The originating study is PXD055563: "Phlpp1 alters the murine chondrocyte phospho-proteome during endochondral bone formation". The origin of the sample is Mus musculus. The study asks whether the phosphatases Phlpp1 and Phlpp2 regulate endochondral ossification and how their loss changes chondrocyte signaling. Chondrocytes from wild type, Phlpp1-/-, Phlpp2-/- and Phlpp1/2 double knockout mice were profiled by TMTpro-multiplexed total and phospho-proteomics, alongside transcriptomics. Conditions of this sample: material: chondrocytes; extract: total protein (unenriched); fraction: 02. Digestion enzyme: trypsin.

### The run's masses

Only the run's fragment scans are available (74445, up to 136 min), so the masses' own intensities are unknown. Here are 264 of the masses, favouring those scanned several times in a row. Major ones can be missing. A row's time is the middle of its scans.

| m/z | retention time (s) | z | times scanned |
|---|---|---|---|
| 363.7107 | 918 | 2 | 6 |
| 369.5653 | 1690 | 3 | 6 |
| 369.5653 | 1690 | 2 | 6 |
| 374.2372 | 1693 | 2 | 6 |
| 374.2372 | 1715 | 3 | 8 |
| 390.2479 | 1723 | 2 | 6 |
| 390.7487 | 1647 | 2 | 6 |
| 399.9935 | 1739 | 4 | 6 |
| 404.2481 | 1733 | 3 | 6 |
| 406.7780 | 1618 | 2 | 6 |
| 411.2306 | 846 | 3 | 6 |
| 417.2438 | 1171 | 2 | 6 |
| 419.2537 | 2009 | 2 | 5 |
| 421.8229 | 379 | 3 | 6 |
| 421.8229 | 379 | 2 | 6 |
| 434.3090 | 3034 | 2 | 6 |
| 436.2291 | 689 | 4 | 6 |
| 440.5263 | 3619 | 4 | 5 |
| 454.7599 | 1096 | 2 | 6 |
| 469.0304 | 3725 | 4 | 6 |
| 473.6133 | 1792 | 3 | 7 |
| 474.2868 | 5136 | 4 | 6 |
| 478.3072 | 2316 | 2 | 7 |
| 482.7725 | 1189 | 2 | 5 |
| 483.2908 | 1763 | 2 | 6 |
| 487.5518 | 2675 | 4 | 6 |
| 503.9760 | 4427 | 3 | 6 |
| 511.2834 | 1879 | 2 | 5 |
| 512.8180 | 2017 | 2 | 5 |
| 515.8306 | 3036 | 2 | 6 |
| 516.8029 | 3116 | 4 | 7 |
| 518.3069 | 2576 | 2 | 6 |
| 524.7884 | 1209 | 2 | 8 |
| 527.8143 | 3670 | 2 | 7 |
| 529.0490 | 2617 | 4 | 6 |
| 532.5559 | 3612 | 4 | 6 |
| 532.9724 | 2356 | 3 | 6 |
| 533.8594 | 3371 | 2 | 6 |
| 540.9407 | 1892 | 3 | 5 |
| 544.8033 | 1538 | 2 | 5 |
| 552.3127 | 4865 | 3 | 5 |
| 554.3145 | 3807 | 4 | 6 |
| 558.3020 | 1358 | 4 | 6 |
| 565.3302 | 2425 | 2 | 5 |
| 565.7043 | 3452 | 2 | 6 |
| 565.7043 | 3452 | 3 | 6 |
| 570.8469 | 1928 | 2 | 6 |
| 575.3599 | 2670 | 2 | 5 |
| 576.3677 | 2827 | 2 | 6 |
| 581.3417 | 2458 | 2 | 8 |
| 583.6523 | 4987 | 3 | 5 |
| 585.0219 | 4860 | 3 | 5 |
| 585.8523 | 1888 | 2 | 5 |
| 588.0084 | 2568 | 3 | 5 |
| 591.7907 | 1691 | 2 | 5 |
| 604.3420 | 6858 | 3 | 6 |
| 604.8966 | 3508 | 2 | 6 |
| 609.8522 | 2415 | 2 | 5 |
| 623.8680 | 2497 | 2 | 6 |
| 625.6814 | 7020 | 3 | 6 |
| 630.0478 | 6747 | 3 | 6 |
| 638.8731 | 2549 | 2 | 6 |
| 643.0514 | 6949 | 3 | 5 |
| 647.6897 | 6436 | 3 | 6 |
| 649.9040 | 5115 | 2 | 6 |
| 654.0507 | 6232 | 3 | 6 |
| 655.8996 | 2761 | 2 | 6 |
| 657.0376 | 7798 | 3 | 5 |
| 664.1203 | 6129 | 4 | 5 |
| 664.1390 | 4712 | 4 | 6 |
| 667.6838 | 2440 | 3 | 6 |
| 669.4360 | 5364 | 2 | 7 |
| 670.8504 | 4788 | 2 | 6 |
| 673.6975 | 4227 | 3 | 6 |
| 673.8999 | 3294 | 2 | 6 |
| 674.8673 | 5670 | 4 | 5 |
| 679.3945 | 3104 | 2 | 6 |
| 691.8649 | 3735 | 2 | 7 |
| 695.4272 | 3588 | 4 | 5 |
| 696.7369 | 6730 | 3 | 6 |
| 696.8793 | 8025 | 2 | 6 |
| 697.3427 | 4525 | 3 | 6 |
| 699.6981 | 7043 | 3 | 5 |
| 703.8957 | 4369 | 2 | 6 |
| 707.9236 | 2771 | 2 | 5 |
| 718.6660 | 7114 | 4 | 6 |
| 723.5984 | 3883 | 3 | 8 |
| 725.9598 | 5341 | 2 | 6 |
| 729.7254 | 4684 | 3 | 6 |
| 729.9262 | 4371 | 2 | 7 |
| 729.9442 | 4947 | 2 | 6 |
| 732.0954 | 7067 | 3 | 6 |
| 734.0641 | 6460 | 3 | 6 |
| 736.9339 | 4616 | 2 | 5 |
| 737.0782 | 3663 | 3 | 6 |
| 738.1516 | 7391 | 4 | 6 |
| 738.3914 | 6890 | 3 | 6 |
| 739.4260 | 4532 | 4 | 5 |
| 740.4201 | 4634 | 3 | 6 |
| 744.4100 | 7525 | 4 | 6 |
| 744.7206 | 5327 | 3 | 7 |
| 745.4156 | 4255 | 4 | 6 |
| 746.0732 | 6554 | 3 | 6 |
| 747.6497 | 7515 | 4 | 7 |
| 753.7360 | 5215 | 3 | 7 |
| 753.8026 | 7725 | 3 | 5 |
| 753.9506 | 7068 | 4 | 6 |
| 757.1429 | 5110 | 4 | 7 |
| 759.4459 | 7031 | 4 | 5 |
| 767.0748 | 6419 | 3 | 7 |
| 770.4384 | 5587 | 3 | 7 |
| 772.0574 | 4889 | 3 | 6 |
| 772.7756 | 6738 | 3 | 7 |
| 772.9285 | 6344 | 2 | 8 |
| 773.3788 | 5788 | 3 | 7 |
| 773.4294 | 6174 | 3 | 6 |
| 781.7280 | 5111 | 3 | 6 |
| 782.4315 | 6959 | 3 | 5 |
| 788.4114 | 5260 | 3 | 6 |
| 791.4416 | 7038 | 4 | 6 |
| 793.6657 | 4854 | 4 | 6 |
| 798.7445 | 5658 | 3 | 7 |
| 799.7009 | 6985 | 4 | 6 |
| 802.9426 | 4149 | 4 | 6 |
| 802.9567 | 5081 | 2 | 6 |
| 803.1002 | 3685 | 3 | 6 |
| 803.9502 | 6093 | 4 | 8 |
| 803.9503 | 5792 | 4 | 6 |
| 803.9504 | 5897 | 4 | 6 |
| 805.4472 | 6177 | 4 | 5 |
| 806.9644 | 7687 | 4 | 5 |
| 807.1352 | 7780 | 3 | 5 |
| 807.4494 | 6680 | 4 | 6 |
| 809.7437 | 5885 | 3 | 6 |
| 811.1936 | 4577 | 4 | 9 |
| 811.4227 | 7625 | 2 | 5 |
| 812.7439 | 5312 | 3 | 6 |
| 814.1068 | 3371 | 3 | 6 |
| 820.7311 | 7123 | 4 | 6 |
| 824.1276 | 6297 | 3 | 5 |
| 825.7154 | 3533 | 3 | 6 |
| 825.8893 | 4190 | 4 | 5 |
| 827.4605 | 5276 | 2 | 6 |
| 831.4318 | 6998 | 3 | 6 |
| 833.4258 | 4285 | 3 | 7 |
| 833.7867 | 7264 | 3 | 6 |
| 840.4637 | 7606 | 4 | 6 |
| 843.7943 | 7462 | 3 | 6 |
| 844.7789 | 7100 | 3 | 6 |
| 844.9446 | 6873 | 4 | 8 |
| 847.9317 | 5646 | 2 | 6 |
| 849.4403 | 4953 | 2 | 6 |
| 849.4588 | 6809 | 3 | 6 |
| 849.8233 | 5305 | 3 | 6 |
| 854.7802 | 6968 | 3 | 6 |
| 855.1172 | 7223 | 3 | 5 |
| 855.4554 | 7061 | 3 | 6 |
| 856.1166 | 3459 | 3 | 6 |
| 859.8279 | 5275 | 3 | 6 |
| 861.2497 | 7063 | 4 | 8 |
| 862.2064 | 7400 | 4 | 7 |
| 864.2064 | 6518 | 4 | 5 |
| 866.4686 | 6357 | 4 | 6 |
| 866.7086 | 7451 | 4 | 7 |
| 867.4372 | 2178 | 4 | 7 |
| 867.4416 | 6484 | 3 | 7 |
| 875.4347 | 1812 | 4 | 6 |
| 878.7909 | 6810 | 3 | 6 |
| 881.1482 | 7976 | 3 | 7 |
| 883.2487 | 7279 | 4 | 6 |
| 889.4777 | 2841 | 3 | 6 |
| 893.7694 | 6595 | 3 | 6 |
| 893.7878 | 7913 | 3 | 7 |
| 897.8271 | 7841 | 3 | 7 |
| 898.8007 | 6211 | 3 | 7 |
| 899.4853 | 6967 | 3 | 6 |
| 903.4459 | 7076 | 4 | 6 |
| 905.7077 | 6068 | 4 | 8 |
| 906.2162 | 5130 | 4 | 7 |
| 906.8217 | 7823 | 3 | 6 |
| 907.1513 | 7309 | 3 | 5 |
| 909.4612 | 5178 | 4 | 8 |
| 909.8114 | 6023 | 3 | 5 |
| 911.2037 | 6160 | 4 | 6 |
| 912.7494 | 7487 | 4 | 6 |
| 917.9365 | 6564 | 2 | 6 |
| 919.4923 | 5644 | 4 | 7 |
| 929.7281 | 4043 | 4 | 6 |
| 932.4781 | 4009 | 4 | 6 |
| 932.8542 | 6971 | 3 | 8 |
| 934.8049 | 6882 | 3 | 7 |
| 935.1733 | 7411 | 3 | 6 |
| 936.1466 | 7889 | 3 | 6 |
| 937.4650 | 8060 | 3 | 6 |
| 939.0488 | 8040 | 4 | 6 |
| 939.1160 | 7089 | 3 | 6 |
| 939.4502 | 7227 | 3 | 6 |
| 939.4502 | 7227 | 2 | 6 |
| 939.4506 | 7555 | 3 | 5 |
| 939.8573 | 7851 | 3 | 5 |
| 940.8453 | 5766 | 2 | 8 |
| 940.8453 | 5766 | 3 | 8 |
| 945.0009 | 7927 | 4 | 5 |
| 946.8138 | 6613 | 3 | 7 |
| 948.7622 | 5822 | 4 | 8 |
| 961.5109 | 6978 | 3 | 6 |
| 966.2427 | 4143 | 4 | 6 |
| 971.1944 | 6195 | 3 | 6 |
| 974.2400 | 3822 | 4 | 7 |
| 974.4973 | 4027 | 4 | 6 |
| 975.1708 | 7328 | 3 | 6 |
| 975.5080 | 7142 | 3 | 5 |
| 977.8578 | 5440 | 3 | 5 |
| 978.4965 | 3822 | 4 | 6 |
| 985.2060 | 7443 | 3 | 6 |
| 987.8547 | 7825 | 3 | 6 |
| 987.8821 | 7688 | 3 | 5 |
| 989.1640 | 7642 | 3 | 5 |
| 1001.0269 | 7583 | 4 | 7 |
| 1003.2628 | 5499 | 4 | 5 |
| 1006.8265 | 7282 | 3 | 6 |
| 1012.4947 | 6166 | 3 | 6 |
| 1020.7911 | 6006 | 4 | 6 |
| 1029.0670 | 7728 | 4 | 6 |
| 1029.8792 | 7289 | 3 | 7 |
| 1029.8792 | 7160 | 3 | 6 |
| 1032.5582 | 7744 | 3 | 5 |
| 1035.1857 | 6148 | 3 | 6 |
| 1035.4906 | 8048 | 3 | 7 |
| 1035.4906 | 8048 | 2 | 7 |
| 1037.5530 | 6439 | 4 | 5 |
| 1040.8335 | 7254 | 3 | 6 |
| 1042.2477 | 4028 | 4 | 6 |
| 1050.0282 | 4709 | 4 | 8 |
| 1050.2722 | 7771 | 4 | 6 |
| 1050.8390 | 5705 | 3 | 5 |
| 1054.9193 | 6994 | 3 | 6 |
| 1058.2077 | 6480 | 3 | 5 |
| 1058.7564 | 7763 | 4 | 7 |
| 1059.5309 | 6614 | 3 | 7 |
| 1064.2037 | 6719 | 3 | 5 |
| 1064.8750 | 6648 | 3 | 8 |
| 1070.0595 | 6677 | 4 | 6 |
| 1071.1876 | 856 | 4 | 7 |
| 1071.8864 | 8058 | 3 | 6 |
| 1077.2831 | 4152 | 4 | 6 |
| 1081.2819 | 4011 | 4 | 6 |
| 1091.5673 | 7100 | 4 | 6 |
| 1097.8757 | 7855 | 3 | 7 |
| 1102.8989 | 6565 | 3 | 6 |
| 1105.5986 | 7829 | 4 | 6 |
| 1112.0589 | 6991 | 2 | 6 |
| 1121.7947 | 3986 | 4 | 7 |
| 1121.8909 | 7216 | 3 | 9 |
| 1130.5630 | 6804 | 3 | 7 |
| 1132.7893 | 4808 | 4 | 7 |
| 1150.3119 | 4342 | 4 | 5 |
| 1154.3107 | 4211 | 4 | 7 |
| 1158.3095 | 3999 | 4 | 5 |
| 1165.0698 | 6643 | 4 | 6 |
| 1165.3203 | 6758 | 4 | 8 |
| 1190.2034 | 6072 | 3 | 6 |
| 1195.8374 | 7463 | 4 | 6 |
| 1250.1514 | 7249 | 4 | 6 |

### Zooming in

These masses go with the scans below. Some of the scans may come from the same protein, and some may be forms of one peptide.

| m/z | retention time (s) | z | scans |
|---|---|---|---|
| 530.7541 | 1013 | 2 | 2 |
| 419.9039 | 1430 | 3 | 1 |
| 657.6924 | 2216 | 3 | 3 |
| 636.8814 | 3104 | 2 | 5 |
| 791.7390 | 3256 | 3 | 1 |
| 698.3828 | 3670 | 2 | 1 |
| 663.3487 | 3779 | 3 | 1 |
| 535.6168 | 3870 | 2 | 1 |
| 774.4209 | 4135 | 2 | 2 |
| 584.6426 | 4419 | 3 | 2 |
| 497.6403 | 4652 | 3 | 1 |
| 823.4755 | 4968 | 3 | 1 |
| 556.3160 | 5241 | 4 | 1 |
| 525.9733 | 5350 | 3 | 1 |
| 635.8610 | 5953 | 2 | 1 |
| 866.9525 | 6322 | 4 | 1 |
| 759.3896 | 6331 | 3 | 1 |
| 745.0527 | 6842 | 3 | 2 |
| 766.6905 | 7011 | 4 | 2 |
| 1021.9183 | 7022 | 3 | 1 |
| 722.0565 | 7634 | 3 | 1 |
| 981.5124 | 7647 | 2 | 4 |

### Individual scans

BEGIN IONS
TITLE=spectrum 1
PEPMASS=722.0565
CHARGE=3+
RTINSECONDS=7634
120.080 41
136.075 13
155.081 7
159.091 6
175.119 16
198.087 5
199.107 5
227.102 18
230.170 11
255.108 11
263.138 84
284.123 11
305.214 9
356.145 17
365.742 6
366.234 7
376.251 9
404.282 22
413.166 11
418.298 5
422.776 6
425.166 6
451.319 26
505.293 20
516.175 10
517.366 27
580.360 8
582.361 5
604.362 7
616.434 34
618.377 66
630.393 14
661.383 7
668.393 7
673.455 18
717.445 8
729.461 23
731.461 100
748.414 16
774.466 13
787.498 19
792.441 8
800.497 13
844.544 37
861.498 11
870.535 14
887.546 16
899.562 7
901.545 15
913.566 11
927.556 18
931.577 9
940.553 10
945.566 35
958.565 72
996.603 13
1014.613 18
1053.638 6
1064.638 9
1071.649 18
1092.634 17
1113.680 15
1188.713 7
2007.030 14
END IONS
Candidate peptides:
#1 (+304.21)-AELLISTVGPEEC(+57.02)VVPF (prob. 0.99)
Identified fragments: 731.461 [b4], 263.138 [y2], 618.377 [b3], 120.080 [imm. F], 844.544 [b5], 505.293 [b2], 1014.613 [b7-H2O], 356.145 [internal PEE], 1113.680 [b8-H2O], 413.166 [internal GPEE], 284.123 [internal GPE], 913.566 [b6-H2O], 516.175 [internal PEEC(+57.02)], 376.251 [b1], 931.577 [b6], 305.214 [cleaved tag], 1188.713 [b9]

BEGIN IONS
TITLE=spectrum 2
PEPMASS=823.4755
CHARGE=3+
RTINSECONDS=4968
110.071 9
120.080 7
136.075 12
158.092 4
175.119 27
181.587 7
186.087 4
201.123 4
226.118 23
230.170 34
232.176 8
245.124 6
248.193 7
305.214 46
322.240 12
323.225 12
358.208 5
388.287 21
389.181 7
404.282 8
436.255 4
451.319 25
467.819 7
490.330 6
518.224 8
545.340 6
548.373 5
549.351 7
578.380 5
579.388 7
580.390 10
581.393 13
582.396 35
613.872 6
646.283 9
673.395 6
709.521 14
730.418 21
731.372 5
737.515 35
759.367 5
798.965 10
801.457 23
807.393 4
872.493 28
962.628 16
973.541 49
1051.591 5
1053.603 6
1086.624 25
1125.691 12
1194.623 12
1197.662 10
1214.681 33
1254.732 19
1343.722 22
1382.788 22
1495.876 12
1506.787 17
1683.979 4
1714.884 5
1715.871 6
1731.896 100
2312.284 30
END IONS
Candidate peptides:
#1 (+304.21)-K(+304.21)PQYEQLTAAGQGILSR (prob. 0.99)
Identified fragments: 1731.896 [y16], 973.541 [y10], 305.214 [cleaved tag], 737.515 [b1], 1214.681 [y12], 872.493 [y9], 175.119 [y1], 1086.624 [y11], 801.457 [y8], 226.118 [internal PQ], 1343.722 [y13], 1382.788 [b6], 730.418 [y7], 1254.732 [b5], 1506.787 [y14], 962.628 [b3], 709.521 [a1], 136.075 [imm. Y], 1125.691 [b4], 1495.876 [b7], 1197.662 [y12-NH3], 798.965 [b8(2+)], 646.283 [internal PQYEQ], 518.224 [internal PQYE], 389.181 [internal PQY], 545.340 [y5], 673.395 [y6], 245.124 [y2-NH3], 358.208 [y3-NH3], 1714.884 [y16-NH3], 759.367 [internal PQYEQL], 201.123 [internal LS], 186.087 [internal GQ], 158.092 [y1-NH3]

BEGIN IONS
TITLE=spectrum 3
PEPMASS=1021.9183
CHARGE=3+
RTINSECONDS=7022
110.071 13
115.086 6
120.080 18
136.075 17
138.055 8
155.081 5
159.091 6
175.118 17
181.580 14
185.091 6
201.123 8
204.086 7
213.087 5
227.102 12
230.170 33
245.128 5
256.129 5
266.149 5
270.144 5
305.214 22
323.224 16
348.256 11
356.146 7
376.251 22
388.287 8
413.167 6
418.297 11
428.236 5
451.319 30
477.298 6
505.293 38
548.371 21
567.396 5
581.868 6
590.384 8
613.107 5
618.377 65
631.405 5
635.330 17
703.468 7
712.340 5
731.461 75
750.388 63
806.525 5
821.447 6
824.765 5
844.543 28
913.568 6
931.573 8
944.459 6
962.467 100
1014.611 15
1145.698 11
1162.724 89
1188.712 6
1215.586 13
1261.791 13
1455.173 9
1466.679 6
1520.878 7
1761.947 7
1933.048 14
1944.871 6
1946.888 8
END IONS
Compared with scan 1, this peptide measures about 899.59 Da heavier. The peaks in common include scan 1's b1, b2, b3, b4, b5, b6 and b9. Shifted by that mass: scan 1's y2 to 1162.724 (y7 here).
Candidate peptides:
#1 (+304.21)-AELLISTVGPEEC(+57.02)VVPFLTRPK(+304.21) (prob. 0.99)
Identified fragments: 1162.724 [y7], 731.461 [b4], 618.377 [b3], 505.293 [b2], 451.319 [y1], 844.543 [b5], 305.214 [cleaved tag], 376.251 [b1], 548.371 [y2], 120.080 [imm. F], 1014.611 [b7-H2O], 1933.048 [y14], 1261.791 [y8], 227.102 [internal PE], 1145.698 [y7-NH3], 348.256 [a1], 590.384 [a3], 931.573 [b6], 201.123 [internal IS], 703.468 [a4], 356.146 [internal PEE], 1520.878 [y10], 1761.947 [y12-NH3], 581.868 [y7(2+)], 913.568 [b6-H2O], 413.167 [internal GPEE], 1188.712 [b9], 477.298 [a2], 631.405 [y8(2+)], 245.128 [internal PF], 155.081 [internal GP]

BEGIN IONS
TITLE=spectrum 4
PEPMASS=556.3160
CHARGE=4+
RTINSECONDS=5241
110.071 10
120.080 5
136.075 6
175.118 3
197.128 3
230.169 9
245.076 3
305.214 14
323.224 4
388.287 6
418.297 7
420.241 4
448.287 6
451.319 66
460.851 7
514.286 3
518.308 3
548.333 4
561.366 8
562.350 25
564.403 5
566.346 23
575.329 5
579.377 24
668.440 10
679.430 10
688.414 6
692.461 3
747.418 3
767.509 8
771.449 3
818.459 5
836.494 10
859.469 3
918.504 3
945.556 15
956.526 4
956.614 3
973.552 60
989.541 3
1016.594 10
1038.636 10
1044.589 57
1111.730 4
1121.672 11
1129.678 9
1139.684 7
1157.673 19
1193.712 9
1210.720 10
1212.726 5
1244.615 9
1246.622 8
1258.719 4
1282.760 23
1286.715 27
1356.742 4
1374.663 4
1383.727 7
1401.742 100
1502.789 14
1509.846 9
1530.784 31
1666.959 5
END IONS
Candidate peptides:
#1 (+304.21)-REVFHALEDELQK(+304.21) (prob. 0.99)
Identified fragments: 1401.742 [b9], 451.319 [y1], 973.552 [b5], 1044.589 [b6], 1530.784 [b10], 1286.715 [b8], 562.350 [y2-NH3], 579.377 [y2], 1157.673 [b7], 945.556 [a5], 1502.789 [a10], 305.214 [cleaved tag], 1016.594 [a6], 836.494 [b4], 110.071 [imm. H], 1129.678 [a7], 561.366 [y2-H2O], 1383.727 [b9-H2O], 120.080 [imm. F], 1258.719 [a8], 956.526 [b5-NH3], 245.076 [internal ED], 692.461 [y3], 514.286 [b6-NH3(2+)]

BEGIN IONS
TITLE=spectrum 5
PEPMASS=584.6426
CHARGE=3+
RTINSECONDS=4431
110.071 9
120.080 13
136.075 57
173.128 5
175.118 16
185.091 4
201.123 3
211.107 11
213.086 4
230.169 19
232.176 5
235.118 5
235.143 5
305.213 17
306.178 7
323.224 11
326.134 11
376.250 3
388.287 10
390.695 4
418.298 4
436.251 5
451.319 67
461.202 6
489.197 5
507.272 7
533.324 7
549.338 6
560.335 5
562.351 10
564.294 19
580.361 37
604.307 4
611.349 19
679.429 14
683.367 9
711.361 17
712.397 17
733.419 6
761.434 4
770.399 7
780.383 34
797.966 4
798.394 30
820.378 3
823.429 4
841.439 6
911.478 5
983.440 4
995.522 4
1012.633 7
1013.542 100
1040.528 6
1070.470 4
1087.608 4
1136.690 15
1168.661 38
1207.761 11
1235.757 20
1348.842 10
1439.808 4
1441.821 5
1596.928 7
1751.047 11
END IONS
Candidate peptides:
#1 (+304.21)-SDGFSIETC(+57.02)K(+304.21) (prob. 0.99)
Identified fragments: 451.319 [y1], 780.383 [b5-H2O], 798.394 [b5], 611.349 [y2], 564.294 [b3], 712.397 [y3], 305.213 [cleaved tag], 711.361 [b4], 120.080 [imm. F], 683.367 [a4], 507.272 [b2], 770.399 [a5], 306.178 [y2(2+)], 1040.528 [b7], 841.439 [y4], 911.478 [b6], 823.429 [y4-H2O]

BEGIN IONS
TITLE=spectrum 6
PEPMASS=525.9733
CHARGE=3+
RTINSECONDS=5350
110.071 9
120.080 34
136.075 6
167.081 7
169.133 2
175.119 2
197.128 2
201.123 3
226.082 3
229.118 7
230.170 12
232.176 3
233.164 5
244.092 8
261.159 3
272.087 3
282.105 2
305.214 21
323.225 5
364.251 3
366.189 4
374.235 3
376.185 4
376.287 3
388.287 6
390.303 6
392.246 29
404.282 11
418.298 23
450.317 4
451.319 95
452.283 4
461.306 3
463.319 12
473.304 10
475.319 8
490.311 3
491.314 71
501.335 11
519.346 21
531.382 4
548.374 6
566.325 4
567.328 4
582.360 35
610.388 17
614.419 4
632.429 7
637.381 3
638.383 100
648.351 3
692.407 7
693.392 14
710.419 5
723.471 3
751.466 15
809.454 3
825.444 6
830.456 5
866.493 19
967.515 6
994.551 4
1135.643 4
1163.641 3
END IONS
Candidate peptides:
#1 (+304.21)-SVFLDQMK(+304.21) (prob. 0.99)
Identified fragments: 638.383 [b3], 451.319 [y1], 491.314 [b2], 582.360 [y2], 120.080 [imm. F], 392.246 [b1], 305.214 [cleaved tag], 866.493 [b5], 610.388 [a3], 751.466 [b4], 693.392 [y3-NH3], 463.319 [a2], 473.304 [b2-H2O], 244.092 [internal DQ], 692.407 [y3-H2O], 229.118 [internal LD], 825.444 [y4], 710.419 [y3], 233.164 [internal FL-CO], 376.185 [internal FLD], 994.551 [b6], 723.471 [a4], 201.123 [internal LD-CO], 261.159 [internal FL], 364.251 [a1]

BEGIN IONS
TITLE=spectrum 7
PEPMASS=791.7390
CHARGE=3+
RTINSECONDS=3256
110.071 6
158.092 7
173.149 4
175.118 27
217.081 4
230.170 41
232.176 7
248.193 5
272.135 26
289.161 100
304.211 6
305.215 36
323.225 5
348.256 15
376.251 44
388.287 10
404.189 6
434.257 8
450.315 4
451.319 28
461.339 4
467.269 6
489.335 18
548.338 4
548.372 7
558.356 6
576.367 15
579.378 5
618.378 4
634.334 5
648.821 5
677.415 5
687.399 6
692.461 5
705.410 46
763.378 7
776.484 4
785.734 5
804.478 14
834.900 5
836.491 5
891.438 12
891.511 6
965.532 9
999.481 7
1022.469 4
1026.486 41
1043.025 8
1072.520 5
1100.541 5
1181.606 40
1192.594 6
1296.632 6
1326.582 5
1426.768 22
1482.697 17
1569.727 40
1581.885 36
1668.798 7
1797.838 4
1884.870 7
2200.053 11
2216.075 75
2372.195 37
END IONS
Candidate peptides:
#1 (+304.21)-ALSEVSGEDSEEK(+304.21)DNR (prob. 0.99)
Identified fragments: 289.161 [y2], 705.410 [b4], 376.251 [b1], 1569.727 [y11], 1181.606 [y7], 305.215 [cleaved tag], 175.118 [y1], 272.135 [y2-NH3], 489.335 [b2], 1482.697 [y10], 576.367 [b3], 348.256 [a1], 804.478 [b5], 965.532 [y5], 1043.025 [b14(2+)], 548.372 [a3], 999.481 [y15(2+)], 1668.798 [y12], 1884.870 [y14], 158.092 [y1-NH3], 891.511 [b6], 1296.632 [y8], 404.189 [y3], 558.356 [b3-H2O], 687.399 [b4-H2O], 1192.594 [b9], 834.900 [y12(2+)], 836.491 [y4], 785.734 [p-H2O(3+)], 677.415 [a4], 648.821 [y8(2+)], 1797.838 [y13], 461.339 [a2], 548.338 [internal K(+304.21)D], 776.484 [a5], 217.081 [internal SE]

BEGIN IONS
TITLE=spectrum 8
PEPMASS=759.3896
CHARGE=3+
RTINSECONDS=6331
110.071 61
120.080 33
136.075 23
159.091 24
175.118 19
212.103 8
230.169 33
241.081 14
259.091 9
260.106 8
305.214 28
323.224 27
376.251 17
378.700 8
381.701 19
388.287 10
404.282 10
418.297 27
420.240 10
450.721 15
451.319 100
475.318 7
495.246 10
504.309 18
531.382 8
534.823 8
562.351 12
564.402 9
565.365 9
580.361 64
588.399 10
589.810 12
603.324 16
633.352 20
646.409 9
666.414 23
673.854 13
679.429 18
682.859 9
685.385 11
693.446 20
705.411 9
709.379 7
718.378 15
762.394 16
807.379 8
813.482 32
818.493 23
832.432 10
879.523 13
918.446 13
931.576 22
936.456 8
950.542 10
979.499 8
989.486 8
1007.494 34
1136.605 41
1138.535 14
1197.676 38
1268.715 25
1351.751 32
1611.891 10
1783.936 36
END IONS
Candidate peptides:
#1 (+304.21)-AQEESSAMMQWLEK(+304.21) (prob. 0.99)
Identified fragments: 451.319 [y1], 580.361 [y2], 1007.494 [b7], 305.214 [cleaved tag], 159.091 [imm. W], 633.352 [b3], 693.446 [y3], 504.309 [b2], 376.251 [b1], 762.394 [b4], 1138.535 [b8], 879.523 [y4], 918.446 [b6-H2O], 562.351 [y2-H2O], 989.486 [b7-H2O], 936.456 [b6], 979.499 [a7]
Probable co-eluting peptide: (+304.21)-DATLLIHEATLEDGLEEEAVEK(+304.21) [z=4] - 679.429 [y3], 705.411 [b4], 818.493 [b5], 931.576 [b6], 1197.676 [b8], 1268.715 [b9], 1611.891 [b12], 1783.936 [b14]

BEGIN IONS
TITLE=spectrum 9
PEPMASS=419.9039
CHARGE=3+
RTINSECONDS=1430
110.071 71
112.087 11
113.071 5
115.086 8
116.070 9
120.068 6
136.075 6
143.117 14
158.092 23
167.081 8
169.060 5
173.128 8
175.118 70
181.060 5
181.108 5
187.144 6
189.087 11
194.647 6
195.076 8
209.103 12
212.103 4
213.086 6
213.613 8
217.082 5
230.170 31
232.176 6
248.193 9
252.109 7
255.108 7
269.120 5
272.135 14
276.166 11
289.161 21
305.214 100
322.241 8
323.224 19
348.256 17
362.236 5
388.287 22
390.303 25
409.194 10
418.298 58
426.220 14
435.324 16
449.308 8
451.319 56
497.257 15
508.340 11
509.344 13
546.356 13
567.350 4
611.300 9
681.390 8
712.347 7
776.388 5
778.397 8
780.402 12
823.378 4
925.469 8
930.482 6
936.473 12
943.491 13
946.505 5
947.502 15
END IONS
Candidate peptides:
#1 (+304.21)-LQTNAHNR (prob. 0.99)
Identified fragments: 305.214 [cleaved tag], 110.071 [imm. H], 175.118 [y1], 418.298 [b1], 390.303 [a1], 158.092 [y1-NH3], 289.161 [y2], 497.257 [y4], 272.135 [y2-NH3], 426.220 [y3], 546.356 [b2], 112.087 [imm. R-NH3], 409.194 [y3-NH3], 611.300 [y5], 213.613 [y3(2+)], 712.347 [y6], 823.378 [y7-NH3]

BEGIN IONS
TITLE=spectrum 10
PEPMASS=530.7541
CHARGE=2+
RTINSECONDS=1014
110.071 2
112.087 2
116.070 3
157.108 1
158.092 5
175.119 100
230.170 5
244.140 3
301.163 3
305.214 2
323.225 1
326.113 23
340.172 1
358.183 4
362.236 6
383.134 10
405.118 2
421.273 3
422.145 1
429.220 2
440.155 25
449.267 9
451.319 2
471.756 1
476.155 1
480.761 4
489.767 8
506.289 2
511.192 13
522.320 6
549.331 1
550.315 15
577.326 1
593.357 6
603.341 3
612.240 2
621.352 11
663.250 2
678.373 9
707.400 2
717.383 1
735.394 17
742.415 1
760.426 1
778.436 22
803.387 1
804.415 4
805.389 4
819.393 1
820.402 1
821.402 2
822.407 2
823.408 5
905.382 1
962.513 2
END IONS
Candidate peptides:
#1 (+304.21)-GSTAGGC(+47.98)R (prob. 0.90)
Identified fragments: 175.119 [y1], 440.155 [y4], 326.113 [y2], 735.394 [b6], 550.315 [b3], 511.192 [y5], 621.352 [b4], 383.134 [y3], 449.267 [b2], 678.373 [b5], 362.236 [b1], 593.357 [a4], 522.320 [a3], 158.092 [y1-NH3], 421.273 [a2], 603.341 [b4-H2O], 305.214 [cleaved tag], 707.400 [a6], 112.087 [imm. R-NH3], 612.240 [y6], 717.383 [b6-H2O], 157.108 [y1-H2O], 422.145 [y4-H2O]

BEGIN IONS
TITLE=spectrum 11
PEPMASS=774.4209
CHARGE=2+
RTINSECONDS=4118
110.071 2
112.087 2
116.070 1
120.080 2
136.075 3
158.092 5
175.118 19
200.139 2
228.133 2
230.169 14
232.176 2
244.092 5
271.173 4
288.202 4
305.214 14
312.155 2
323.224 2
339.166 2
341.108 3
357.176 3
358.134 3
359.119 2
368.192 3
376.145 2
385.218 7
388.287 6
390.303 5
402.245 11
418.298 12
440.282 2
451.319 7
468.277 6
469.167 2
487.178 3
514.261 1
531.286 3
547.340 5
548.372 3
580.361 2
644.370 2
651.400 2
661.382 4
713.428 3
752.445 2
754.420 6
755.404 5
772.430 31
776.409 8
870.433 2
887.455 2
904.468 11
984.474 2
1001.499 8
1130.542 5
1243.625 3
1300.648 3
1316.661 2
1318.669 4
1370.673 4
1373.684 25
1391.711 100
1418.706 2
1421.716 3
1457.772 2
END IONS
Candidate peptides:
#1 (+304.21)-LENDQIENLR (prob. 0.99)
Identified fragments: 772.430 [y6], 175.118 [y1], 305.214 [cleaved tag], 418.298 [b1], 402.245 [y3], 904.468 [b5], 776.409 [b4], 1001.499 [y8], 385.218 [y3-NH3], 754.420 [y6-H2O], 755.404 [y6-NH3], 547.340 [b2], 1130.542 [y9], 390.303 [a1], 158.092 [y1-NH3], 271.173 [y2-NH3], 288.202 [y2], 661.382 [b3], 357.176 [internal DQI], 341.108 [internal END-H2O], 358.134 [internal NDQ], 487.178 [internal ENDQ], 531.286 [y4], 887.455 [y7], 984.474 [y8-NH3], 644.370 [y5], 359.119 [internal END], 870.433 [y7-NH3], 112.087 [imm. R-NH3], 514.261 [y4-NH3]

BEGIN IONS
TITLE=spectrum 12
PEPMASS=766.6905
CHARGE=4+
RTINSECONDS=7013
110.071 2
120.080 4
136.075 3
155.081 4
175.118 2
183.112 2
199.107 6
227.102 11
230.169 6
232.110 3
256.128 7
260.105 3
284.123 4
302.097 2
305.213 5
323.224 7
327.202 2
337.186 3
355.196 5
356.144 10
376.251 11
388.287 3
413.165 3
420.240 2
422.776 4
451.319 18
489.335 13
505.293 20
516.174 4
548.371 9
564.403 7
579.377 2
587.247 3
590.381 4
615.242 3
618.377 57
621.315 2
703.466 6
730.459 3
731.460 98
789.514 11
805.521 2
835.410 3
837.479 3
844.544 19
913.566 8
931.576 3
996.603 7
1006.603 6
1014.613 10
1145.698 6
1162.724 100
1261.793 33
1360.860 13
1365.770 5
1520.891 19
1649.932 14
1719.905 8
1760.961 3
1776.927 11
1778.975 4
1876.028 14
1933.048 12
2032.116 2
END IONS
The same neutral mass as scan 3, at another charge and at about the same time. The peaks in common include scan 3's b5, b6, y1, y2, y7, y8, y10 and y14.
Candidate peptides:
#1 (+304.21)-AELLISTVGPEEC(+57.02)VVPFLTRPK(+304.21) (prob. 0.99)
Identified fragments: 1162.724 [y7], 731.460 [b4], 618.377 [b3], 1261.793 [y8], 505.293 [b2], 844.544 [b5], 1520.891 [y10], 451.319 [y1], 1649.932 [y11], 1876.028 [y13], 1360.860 [y9], 1933.048 [y14], 376.251 [b1], 227.102 [internal PE], 1014.613 [b7-H2O], 356.144 [internal PEE], 548.371 [y2], 913.566 [b6-H2O], 199.107 [internal PE-CO], 703.466 [a4], 1145.698 [y7-NH3], 305.213 [cleaved tag], 355.196 [internal TVGP], 284.123 [internal GPE], 516.174 [internal PEEC(+57.02)], 1778.975 [y12], 155.081 [internal GP], 590.381 [a3], 120.080 [imm. F], 1760.961 [y12-H2O], 260.105 [internal C(+57.02)V], 931.576 [b6], 232.110 [internal C(+57.02)V-CO], 615.242 [internal PEEC(+57.02)V], 413.165 [internal GPEE], 805.521 [y4], 2032.116 [y15]

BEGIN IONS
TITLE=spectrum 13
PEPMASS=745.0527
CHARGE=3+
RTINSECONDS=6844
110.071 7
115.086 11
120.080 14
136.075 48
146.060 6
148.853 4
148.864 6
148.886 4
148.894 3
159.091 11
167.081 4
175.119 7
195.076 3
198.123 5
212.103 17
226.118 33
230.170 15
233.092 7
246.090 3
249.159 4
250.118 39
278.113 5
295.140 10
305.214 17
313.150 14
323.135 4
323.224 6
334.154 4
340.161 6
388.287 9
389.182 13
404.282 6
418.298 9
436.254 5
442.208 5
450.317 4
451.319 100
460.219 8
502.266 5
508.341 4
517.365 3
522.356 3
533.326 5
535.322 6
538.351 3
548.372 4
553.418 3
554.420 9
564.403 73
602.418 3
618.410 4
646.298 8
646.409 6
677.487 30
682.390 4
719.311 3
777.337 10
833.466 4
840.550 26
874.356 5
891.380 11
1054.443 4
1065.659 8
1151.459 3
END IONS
Candidate peptides:
#1 NYPNTFWMNPQYLIK(+304.21) (prob. 0.99)
Identified fragments: 451.319 [y1], 564.403 [y2], 136.075 [imm. Y], 250.118 [a2], 226.118 [internal PQ], 677.487 [y3], 840.550 [y4], 305.214 [cleaved tag], 212.103 [internal PN], 313.150 [internal PNT], 120.080 [imm. F], 389.182 [internal PQY], 159.091 [imm. W], 295.140 [internal PNT-H2O], 777.337 [internal PNTFWM], 1065.659 [y6], 460.219 [internal PNTF], 646.298 [internal PNTFW], 340.161 [internal NPQ], 198.123 [internal PQ-CO], 278.113 [b2], 502.266 [internal PQYL], 1054.443 [b8], 334.154 [internal FW], 246.090 [internal MN], 719.311 [b6-H2O], 1151.459 [b9-NH3]

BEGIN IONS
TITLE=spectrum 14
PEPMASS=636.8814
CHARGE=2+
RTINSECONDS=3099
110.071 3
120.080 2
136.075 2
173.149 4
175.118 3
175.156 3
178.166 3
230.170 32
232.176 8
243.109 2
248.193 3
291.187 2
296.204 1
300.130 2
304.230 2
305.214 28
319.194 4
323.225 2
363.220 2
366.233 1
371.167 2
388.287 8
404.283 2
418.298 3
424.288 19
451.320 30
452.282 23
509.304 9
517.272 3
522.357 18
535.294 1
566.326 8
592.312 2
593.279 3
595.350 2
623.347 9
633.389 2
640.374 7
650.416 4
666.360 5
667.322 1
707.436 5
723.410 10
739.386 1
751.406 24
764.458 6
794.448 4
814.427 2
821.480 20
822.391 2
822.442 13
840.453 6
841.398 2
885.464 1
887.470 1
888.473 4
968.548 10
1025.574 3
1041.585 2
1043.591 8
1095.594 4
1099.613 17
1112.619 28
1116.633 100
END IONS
Candidate peptides:
#1 (+304.21)-FGGGQAK(+304.21) (prob. 0.99)
Identified fragments: 451.320 [y1], 305.214 [cleaved tag], 751.406 [b5], 452.282 [b1], 821.480 [y6], 424.288 [a1], 522.357 [y2], 822.442 [b6], 723.410 [a5], 509.304 [b2], 623.347 [b4], 566.326 [b3], 764.458 [y5], 707.436 [y4], 650.416 [y3], 794.448 [a6], 300.130 [internal GGGQ], 633.389 [y3-NH3], 595.350 [a4], 120.080 [imm. F], 243.109 [internal GGQ]

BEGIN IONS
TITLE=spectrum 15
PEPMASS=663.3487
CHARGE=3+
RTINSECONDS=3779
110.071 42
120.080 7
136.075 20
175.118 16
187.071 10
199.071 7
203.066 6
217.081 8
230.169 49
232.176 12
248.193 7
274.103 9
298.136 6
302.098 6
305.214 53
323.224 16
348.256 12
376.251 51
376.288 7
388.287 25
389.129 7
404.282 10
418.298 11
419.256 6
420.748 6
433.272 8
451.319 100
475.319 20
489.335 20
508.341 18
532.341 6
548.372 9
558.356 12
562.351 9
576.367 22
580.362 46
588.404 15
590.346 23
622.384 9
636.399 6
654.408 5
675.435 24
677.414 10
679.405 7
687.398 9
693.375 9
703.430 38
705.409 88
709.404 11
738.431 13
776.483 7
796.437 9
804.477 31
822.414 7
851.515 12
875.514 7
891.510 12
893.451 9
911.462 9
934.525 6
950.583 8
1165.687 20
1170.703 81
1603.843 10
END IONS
Relative to scan 7, this peptide measures about 385.17 Da lighter. Shared peaks include that scan's b1, b2, b3, b4, b5 and b6. Shifted by that mass: that scan's y4 to 451.319 (y1 here), y5 to 580.362 (y2 here), y7 to 796.437 (y4 here), y8 to 911.462 (y5 here).
Candidate peptides:
#1 (+304.21)-ALSEVSGEDSEEK(+304.21) (prob. 0.99)
Identified fragments: 451.319 [y1], 705.409 [b4], 305.214 [cleaved tag], 376.251 [b1], 580.362 [y2], 804.477 [b5], 576.367 [b3], 489.335 [b2], 348.256 [a1], 891.510 [b6], 558.356 [b3-H2O], 709.404 [y3], 677.414 [a4], 562.351 [y2-H2O], 911.462 [y5], 274.103 [internal SGE], 893.451 [y5-H2O], 548.372 [a3], 687.398 [b4-H2O], 796.437 [y4], 389.129 [internal SGED], 776.483 [a5], 302.098 [internal GED]

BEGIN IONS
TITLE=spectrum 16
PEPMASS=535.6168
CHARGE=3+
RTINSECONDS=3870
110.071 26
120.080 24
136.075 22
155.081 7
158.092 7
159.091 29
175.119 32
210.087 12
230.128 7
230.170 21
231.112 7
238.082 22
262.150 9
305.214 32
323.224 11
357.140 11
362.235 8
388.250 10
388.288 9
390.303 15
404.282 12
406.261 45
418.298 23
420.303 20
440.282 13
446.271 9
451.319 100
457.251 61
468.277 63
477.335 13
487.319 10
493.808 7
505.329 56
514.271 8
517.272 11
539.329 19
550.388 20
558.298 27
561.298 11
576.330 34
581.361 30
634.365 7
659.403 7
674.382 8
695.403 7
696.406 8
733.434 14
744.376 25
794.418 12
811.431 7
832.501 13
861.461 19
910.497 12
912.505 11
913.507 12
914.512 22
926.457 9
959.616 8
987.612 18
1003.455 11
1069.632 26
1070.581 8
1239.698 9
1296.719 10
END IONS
Candidate peptides:
#1 (+304.21)-TVPGSDWTPNAR (prob. 0.99)
Identified fragments: 457.251 [y4], 505.329 [b2], 406.261 [b1], 175.119 [y1], 305.214 [cleaved tag], 159.091 [imm. W], 558.298 [y5], 744.376 [y6], 861.461 [b6], 477.335 [a2], 357.140 [internal PGSD], 1003.455 [y9], 487.319 [b2-H2O], 158.092 [y1-NH3], 659.403 [b4]

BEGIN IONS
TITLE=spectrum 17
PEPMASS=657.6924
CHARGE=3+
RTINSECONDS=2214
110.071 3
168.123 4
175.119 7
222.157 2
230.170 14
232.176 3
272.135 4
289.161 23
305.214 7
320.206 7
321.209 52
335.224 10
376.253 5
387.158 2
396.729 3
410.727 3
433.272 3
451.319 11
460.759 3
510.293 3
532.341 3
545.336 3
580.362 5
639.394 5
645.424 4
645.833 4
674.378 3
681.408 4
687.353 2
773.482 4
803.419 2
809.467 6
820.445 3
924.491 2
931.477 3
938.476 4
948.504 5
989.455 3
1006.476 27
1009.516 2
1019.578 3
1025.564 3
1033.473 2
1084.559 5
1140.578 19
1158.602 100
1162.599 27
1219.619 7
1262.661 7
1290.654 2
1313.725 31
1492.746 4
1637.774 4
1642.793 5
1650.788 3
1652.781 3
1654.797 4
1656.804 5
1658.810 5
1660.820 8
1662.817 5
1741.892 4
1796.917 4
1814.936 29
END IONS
Candidate peptides:
#1 (+304.21)-TREEQVDGATEK(+304.21) (prob. 0.99)
Identified fragments: 1162.599 [b7], 451.319 [y1], 305.214 [cleaved tag], 1219.619 [b8], 1262.661 [y9-H2O], 809.467 [y5], 948.504 [b5], 580.362 [y2], 681.408 [y3], 645.833 [b9(2+)], 820.445 [b4], 931.477 [b5-NH3], 674.378 [b3-NH3], 410.727 [b4(2+)], 545.336 [b2-NH3], 1290.654 [b9], 924.491 [y6], 687.353 [b10-H2O(2+)], 803.419 [b4-NH3]

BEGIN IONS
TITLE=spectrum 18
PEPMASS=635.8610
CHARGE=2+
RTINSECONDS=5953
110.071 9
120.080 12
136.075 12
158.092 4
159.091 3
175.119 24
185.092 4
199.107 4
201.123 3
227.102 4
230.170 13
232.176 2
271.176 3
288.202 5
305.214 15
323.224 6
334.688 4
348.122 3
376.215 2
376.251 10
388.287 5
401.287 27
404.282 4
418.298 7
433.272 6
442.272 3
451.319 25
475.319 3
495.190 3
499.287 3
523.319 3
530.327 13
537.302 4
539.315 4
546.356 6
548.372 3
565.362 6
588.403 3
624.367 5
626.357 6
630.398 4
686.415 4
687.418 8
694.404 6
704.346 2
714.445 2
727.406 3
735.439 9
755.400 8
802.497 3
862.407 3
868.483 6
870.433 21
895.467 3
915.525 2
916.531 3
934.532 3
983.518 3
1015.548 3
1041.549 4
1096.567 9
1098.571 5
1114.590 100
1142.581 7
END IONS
Candidate peptides:
#1 (+304.21)-AFTMDILR (prob. 0.99)
Identified fragments: 401.287 [y3], 175.119 [y1], 870.433 [b5], 305.214 [cleaved tag], 120.080 [imm. F], 376.251 [b1], 755.400 [b4], 288.202 [y2], 624.367 [b3], 158.092 [y1-NH3], 495.190 [internal FTMD], 895.467 [y7], 983.518 [b6], 271.176 [y2-NH3], 523.319 [b2], 499.287 [y4-NH3], 348.122 [internal TMD]

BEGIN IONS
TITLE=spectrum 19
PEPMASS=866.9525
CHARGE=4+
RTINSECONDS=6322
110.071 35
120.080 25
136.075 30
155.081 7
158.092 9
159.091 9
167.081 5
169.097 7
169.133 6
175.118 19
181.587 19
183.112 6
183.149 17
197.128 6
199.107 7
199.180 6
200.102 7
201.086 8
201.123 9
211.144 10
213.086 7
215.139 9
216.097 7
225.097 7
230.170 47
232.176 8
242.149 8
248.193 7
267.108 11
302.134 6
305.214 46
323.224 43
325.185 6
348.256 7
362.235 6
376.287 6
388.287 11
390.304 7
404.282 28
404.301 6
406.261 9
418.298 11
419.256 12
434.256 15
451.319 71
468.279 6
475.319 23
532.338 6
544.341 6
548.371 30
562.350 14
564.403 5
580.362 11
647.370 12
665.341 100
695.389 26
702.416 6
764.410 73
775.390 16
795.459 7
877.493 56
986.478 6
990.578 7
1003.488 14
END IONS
Candidate peptides:
#1 (+304.21)-GTSDVLLQAETLAEEHSELSQQVDEK(+304.21) (prob. 0.90)
Identified fragments: 665.341 [b4], 764.410 [b5], 451.319 [y1], 877.493 [b6], 305.214 [cleaved tag], 110.071 [imm. H], 695.389 [y3], 562.350 [y2-H2O], 580.362 [y2], 990.578 [b7], 302.134 [internal SDV], 362.235 [b1]

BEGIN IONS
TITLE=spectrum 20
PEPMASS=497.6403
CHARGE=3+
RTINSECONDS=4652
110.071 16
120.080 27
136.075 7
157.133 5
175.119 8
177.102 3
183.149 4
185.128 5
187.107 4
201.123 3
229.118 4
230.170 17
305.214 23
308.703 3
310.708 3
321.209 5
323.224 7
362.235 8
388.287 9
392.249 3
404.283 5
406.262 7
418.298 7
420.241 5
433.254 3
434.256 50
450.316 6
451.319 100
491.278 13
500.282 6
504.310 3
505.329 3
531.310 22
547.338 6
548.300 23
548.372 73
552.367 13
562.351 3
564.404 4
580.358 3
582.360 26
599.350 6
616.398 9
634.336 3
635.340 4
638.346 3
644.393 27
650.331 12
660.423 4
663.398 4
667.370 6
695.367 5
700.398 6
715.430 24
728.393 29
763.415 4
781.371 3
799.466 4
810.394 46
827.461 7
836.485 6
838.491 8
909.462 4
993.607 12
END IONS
Candidate peptides:
#1 (+304.21)-EPIALDPK(+304.21) (prob. 0.99)
Identified fragments: 451.319 [y1], 548.372 [y2], 434.256 [b1], 644.393 [b3], 715.430 [b4], 305.214 [cleaved tag], 531.310 [b2], 616.398 [a3], 406.262 [a1], 157.133 [internal IA-CO], 185.128 [internal IA], 663.398 [y3], 229.118 [internal LD], 201.123 [internal LD-CO]

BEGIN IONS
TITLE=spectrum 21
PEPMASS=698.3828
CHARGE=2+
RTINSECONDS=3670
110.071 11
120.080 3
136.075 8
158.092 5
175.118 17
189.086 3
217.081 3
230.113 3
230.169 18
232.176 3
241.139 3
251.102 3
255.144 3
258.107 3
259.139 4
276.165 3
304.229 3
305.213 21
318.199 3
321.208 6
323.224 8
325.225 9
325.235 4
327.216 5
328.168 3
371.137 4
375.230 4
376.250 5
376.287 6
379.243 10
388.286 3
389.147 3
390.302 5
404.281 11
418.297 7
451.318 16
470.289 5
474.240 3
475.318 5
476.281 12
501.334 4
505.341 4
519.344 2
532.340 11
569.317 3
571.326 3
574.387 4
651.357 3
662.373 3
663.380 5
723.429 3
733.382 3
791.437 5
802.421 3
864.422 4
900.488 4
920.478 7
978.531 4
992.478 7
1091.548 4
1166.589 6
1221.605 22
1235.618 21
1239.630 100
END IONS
Candidate peptides:
#1 (+304.21)-VQMQELSTR (prob. 0.99)
Identified fragments: 305.213 [cleaved tag], 175.118 [y1], 476.281 [y4], 404.281 [b1], 532.340 [b2], 992.478 [y8], 920.478 [b5], 376.287 [a1], 663.380 [b3], 158.092 [y1-NH3], 791.437 [b4], 371.137 [internal MQE-H2O], 259.139 [y2-NH3], 864.422 [y7], 276.165 [y2], 389.147 [internal MQE], 733.382 [y6]

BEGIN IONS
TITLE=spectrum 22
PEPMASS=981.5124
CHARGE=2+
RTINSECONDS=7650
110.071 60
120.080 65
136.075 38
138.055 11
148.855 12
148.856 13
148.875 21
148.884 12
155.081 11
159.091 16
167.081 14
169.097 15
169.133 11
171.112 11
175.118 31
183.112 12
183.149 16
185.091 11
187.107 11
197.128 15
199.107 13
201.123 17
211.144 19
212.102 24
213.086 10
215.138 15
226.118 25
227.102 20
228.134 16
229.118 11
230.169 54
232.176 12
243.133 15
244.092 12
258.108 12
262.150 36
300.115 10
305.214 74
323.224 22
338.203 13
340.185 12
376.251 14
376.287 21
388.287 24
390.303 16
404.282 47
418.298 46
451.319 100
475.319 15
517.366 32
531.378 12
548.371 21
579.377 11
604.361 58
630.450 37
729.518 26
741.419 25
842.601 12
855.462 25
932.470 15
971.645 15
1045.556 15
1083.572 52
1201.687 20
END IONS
Candidate peptides: unassigned

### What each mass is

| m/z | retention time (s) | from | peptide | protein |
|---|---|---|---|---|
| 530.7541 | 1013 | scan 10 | (+304.21)-GSTAGGC(+47.98)R | Capn2 (or a close relative) |
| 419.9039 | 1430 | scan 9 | (+304.21)-LQTNAHNR | Lrrc8c |
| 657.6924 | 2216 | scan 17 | (+304.21)-TREEQVDGATEK(+304.21) | Dst |
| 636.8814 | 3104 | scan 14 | (+304.21)-FGGGQAK(+304.21) | Mars1 |
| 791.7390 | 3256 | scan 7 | (+304.21)-ALSEVSGEDSEEK(+304.21)DNR | Lrrc8c |
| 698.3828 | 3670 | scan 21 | (+304.21)-VQMQELSTR | Dst |
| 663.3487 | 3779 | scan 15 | (+304.21)-ALSEVSGEDSEEK(+304.21) | Lrrc8c |
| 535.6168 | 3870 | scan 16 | (+304.21)-TVPGSDWTPNAR | Mars1 |
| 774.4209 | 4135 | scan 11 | (+304.21)-LENDQIENLR | Mars1 |
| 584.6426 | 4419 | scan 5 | (+304.21)-SDGFSIETC(+57.02)K(+304.21) | Capn2 |
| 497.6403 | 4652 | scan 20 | (+304.21)-EPIALDPK(+304.21) | Dst |
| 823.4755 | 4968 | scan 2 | (+304.21)-K(+304.21)PQYEQLTAAGQGILSR | Dst |
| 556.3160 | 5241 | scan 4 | (+304.21)-REVFHALEDELQK(+304.21) | Dst |
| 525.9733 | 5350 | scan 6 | (+304.21)-SVFLDQMK(+304.21) | Bzw2 |
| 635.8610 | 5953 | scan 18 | (+304.21)-AFTMDILR | Dst |
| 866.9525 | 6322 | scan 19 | (+304.21)-GTSDVLLQAETLAEEHSELSQQVDEK(+304.21) | Dst |
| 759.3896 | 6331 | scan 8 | (+304.21)-AQEESSAMMQWLEK(+304.21) | Dst |
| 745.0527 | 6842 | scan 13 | NYPNTFWMNPQYLIK(+304.21) | Capn2 |
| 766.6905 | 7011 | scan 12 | (+304.21)-AELLISTVGPEEC(+57.02)VVPFLTRPK(+304.21) | Mars1 |
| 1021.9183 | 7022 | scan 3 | (+304.21)-AELLISTVGPEEC(+57.02)VVPFLTRPK(+304.21) | Mars1 |
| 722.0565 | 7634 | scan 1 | (+304.21)-AELLISTVGPEEC(+57.02)VVPF | Mars1 |
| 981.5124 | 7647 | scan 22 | unlabelled | - |

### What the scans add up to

- Scans 1, 3, 11, 12, 14 and 16: 5 peptides of Methionine--tRNA ligase, cytoplasmic (Mars1, Q68FL6). These scans cover residues 26-47, 470-481, 807-816 and 819-825 of its 902 residues.
- Scans 2, 4, 8, 17, 18, 19, 20 and 21: 8 peptides of Dystonin (Dst, Q91ZU6). These scans cover residues 1225-1237, 4004-4011, 4449-4462, 4610-4626, 5068-5093, 5202-5213, 5695-5702 and 6716-6724 of its 7393 residues.
- Scans 5, 10 and 13: 3 peptides of Calpain-2 catalytic subunit (Capn2, O08529). These scans cover residues 368-390 and 569-578 of its 700 residues. 1 of the peptides could also come from a close relative.
- Scans 7, 9 and 15: 3 peptides of Volume-regulated anion channel subunit LRRC8C (Lrrc8c, Q8R502). These scans cover residues 174-189 and 418-425 of its 803 residues.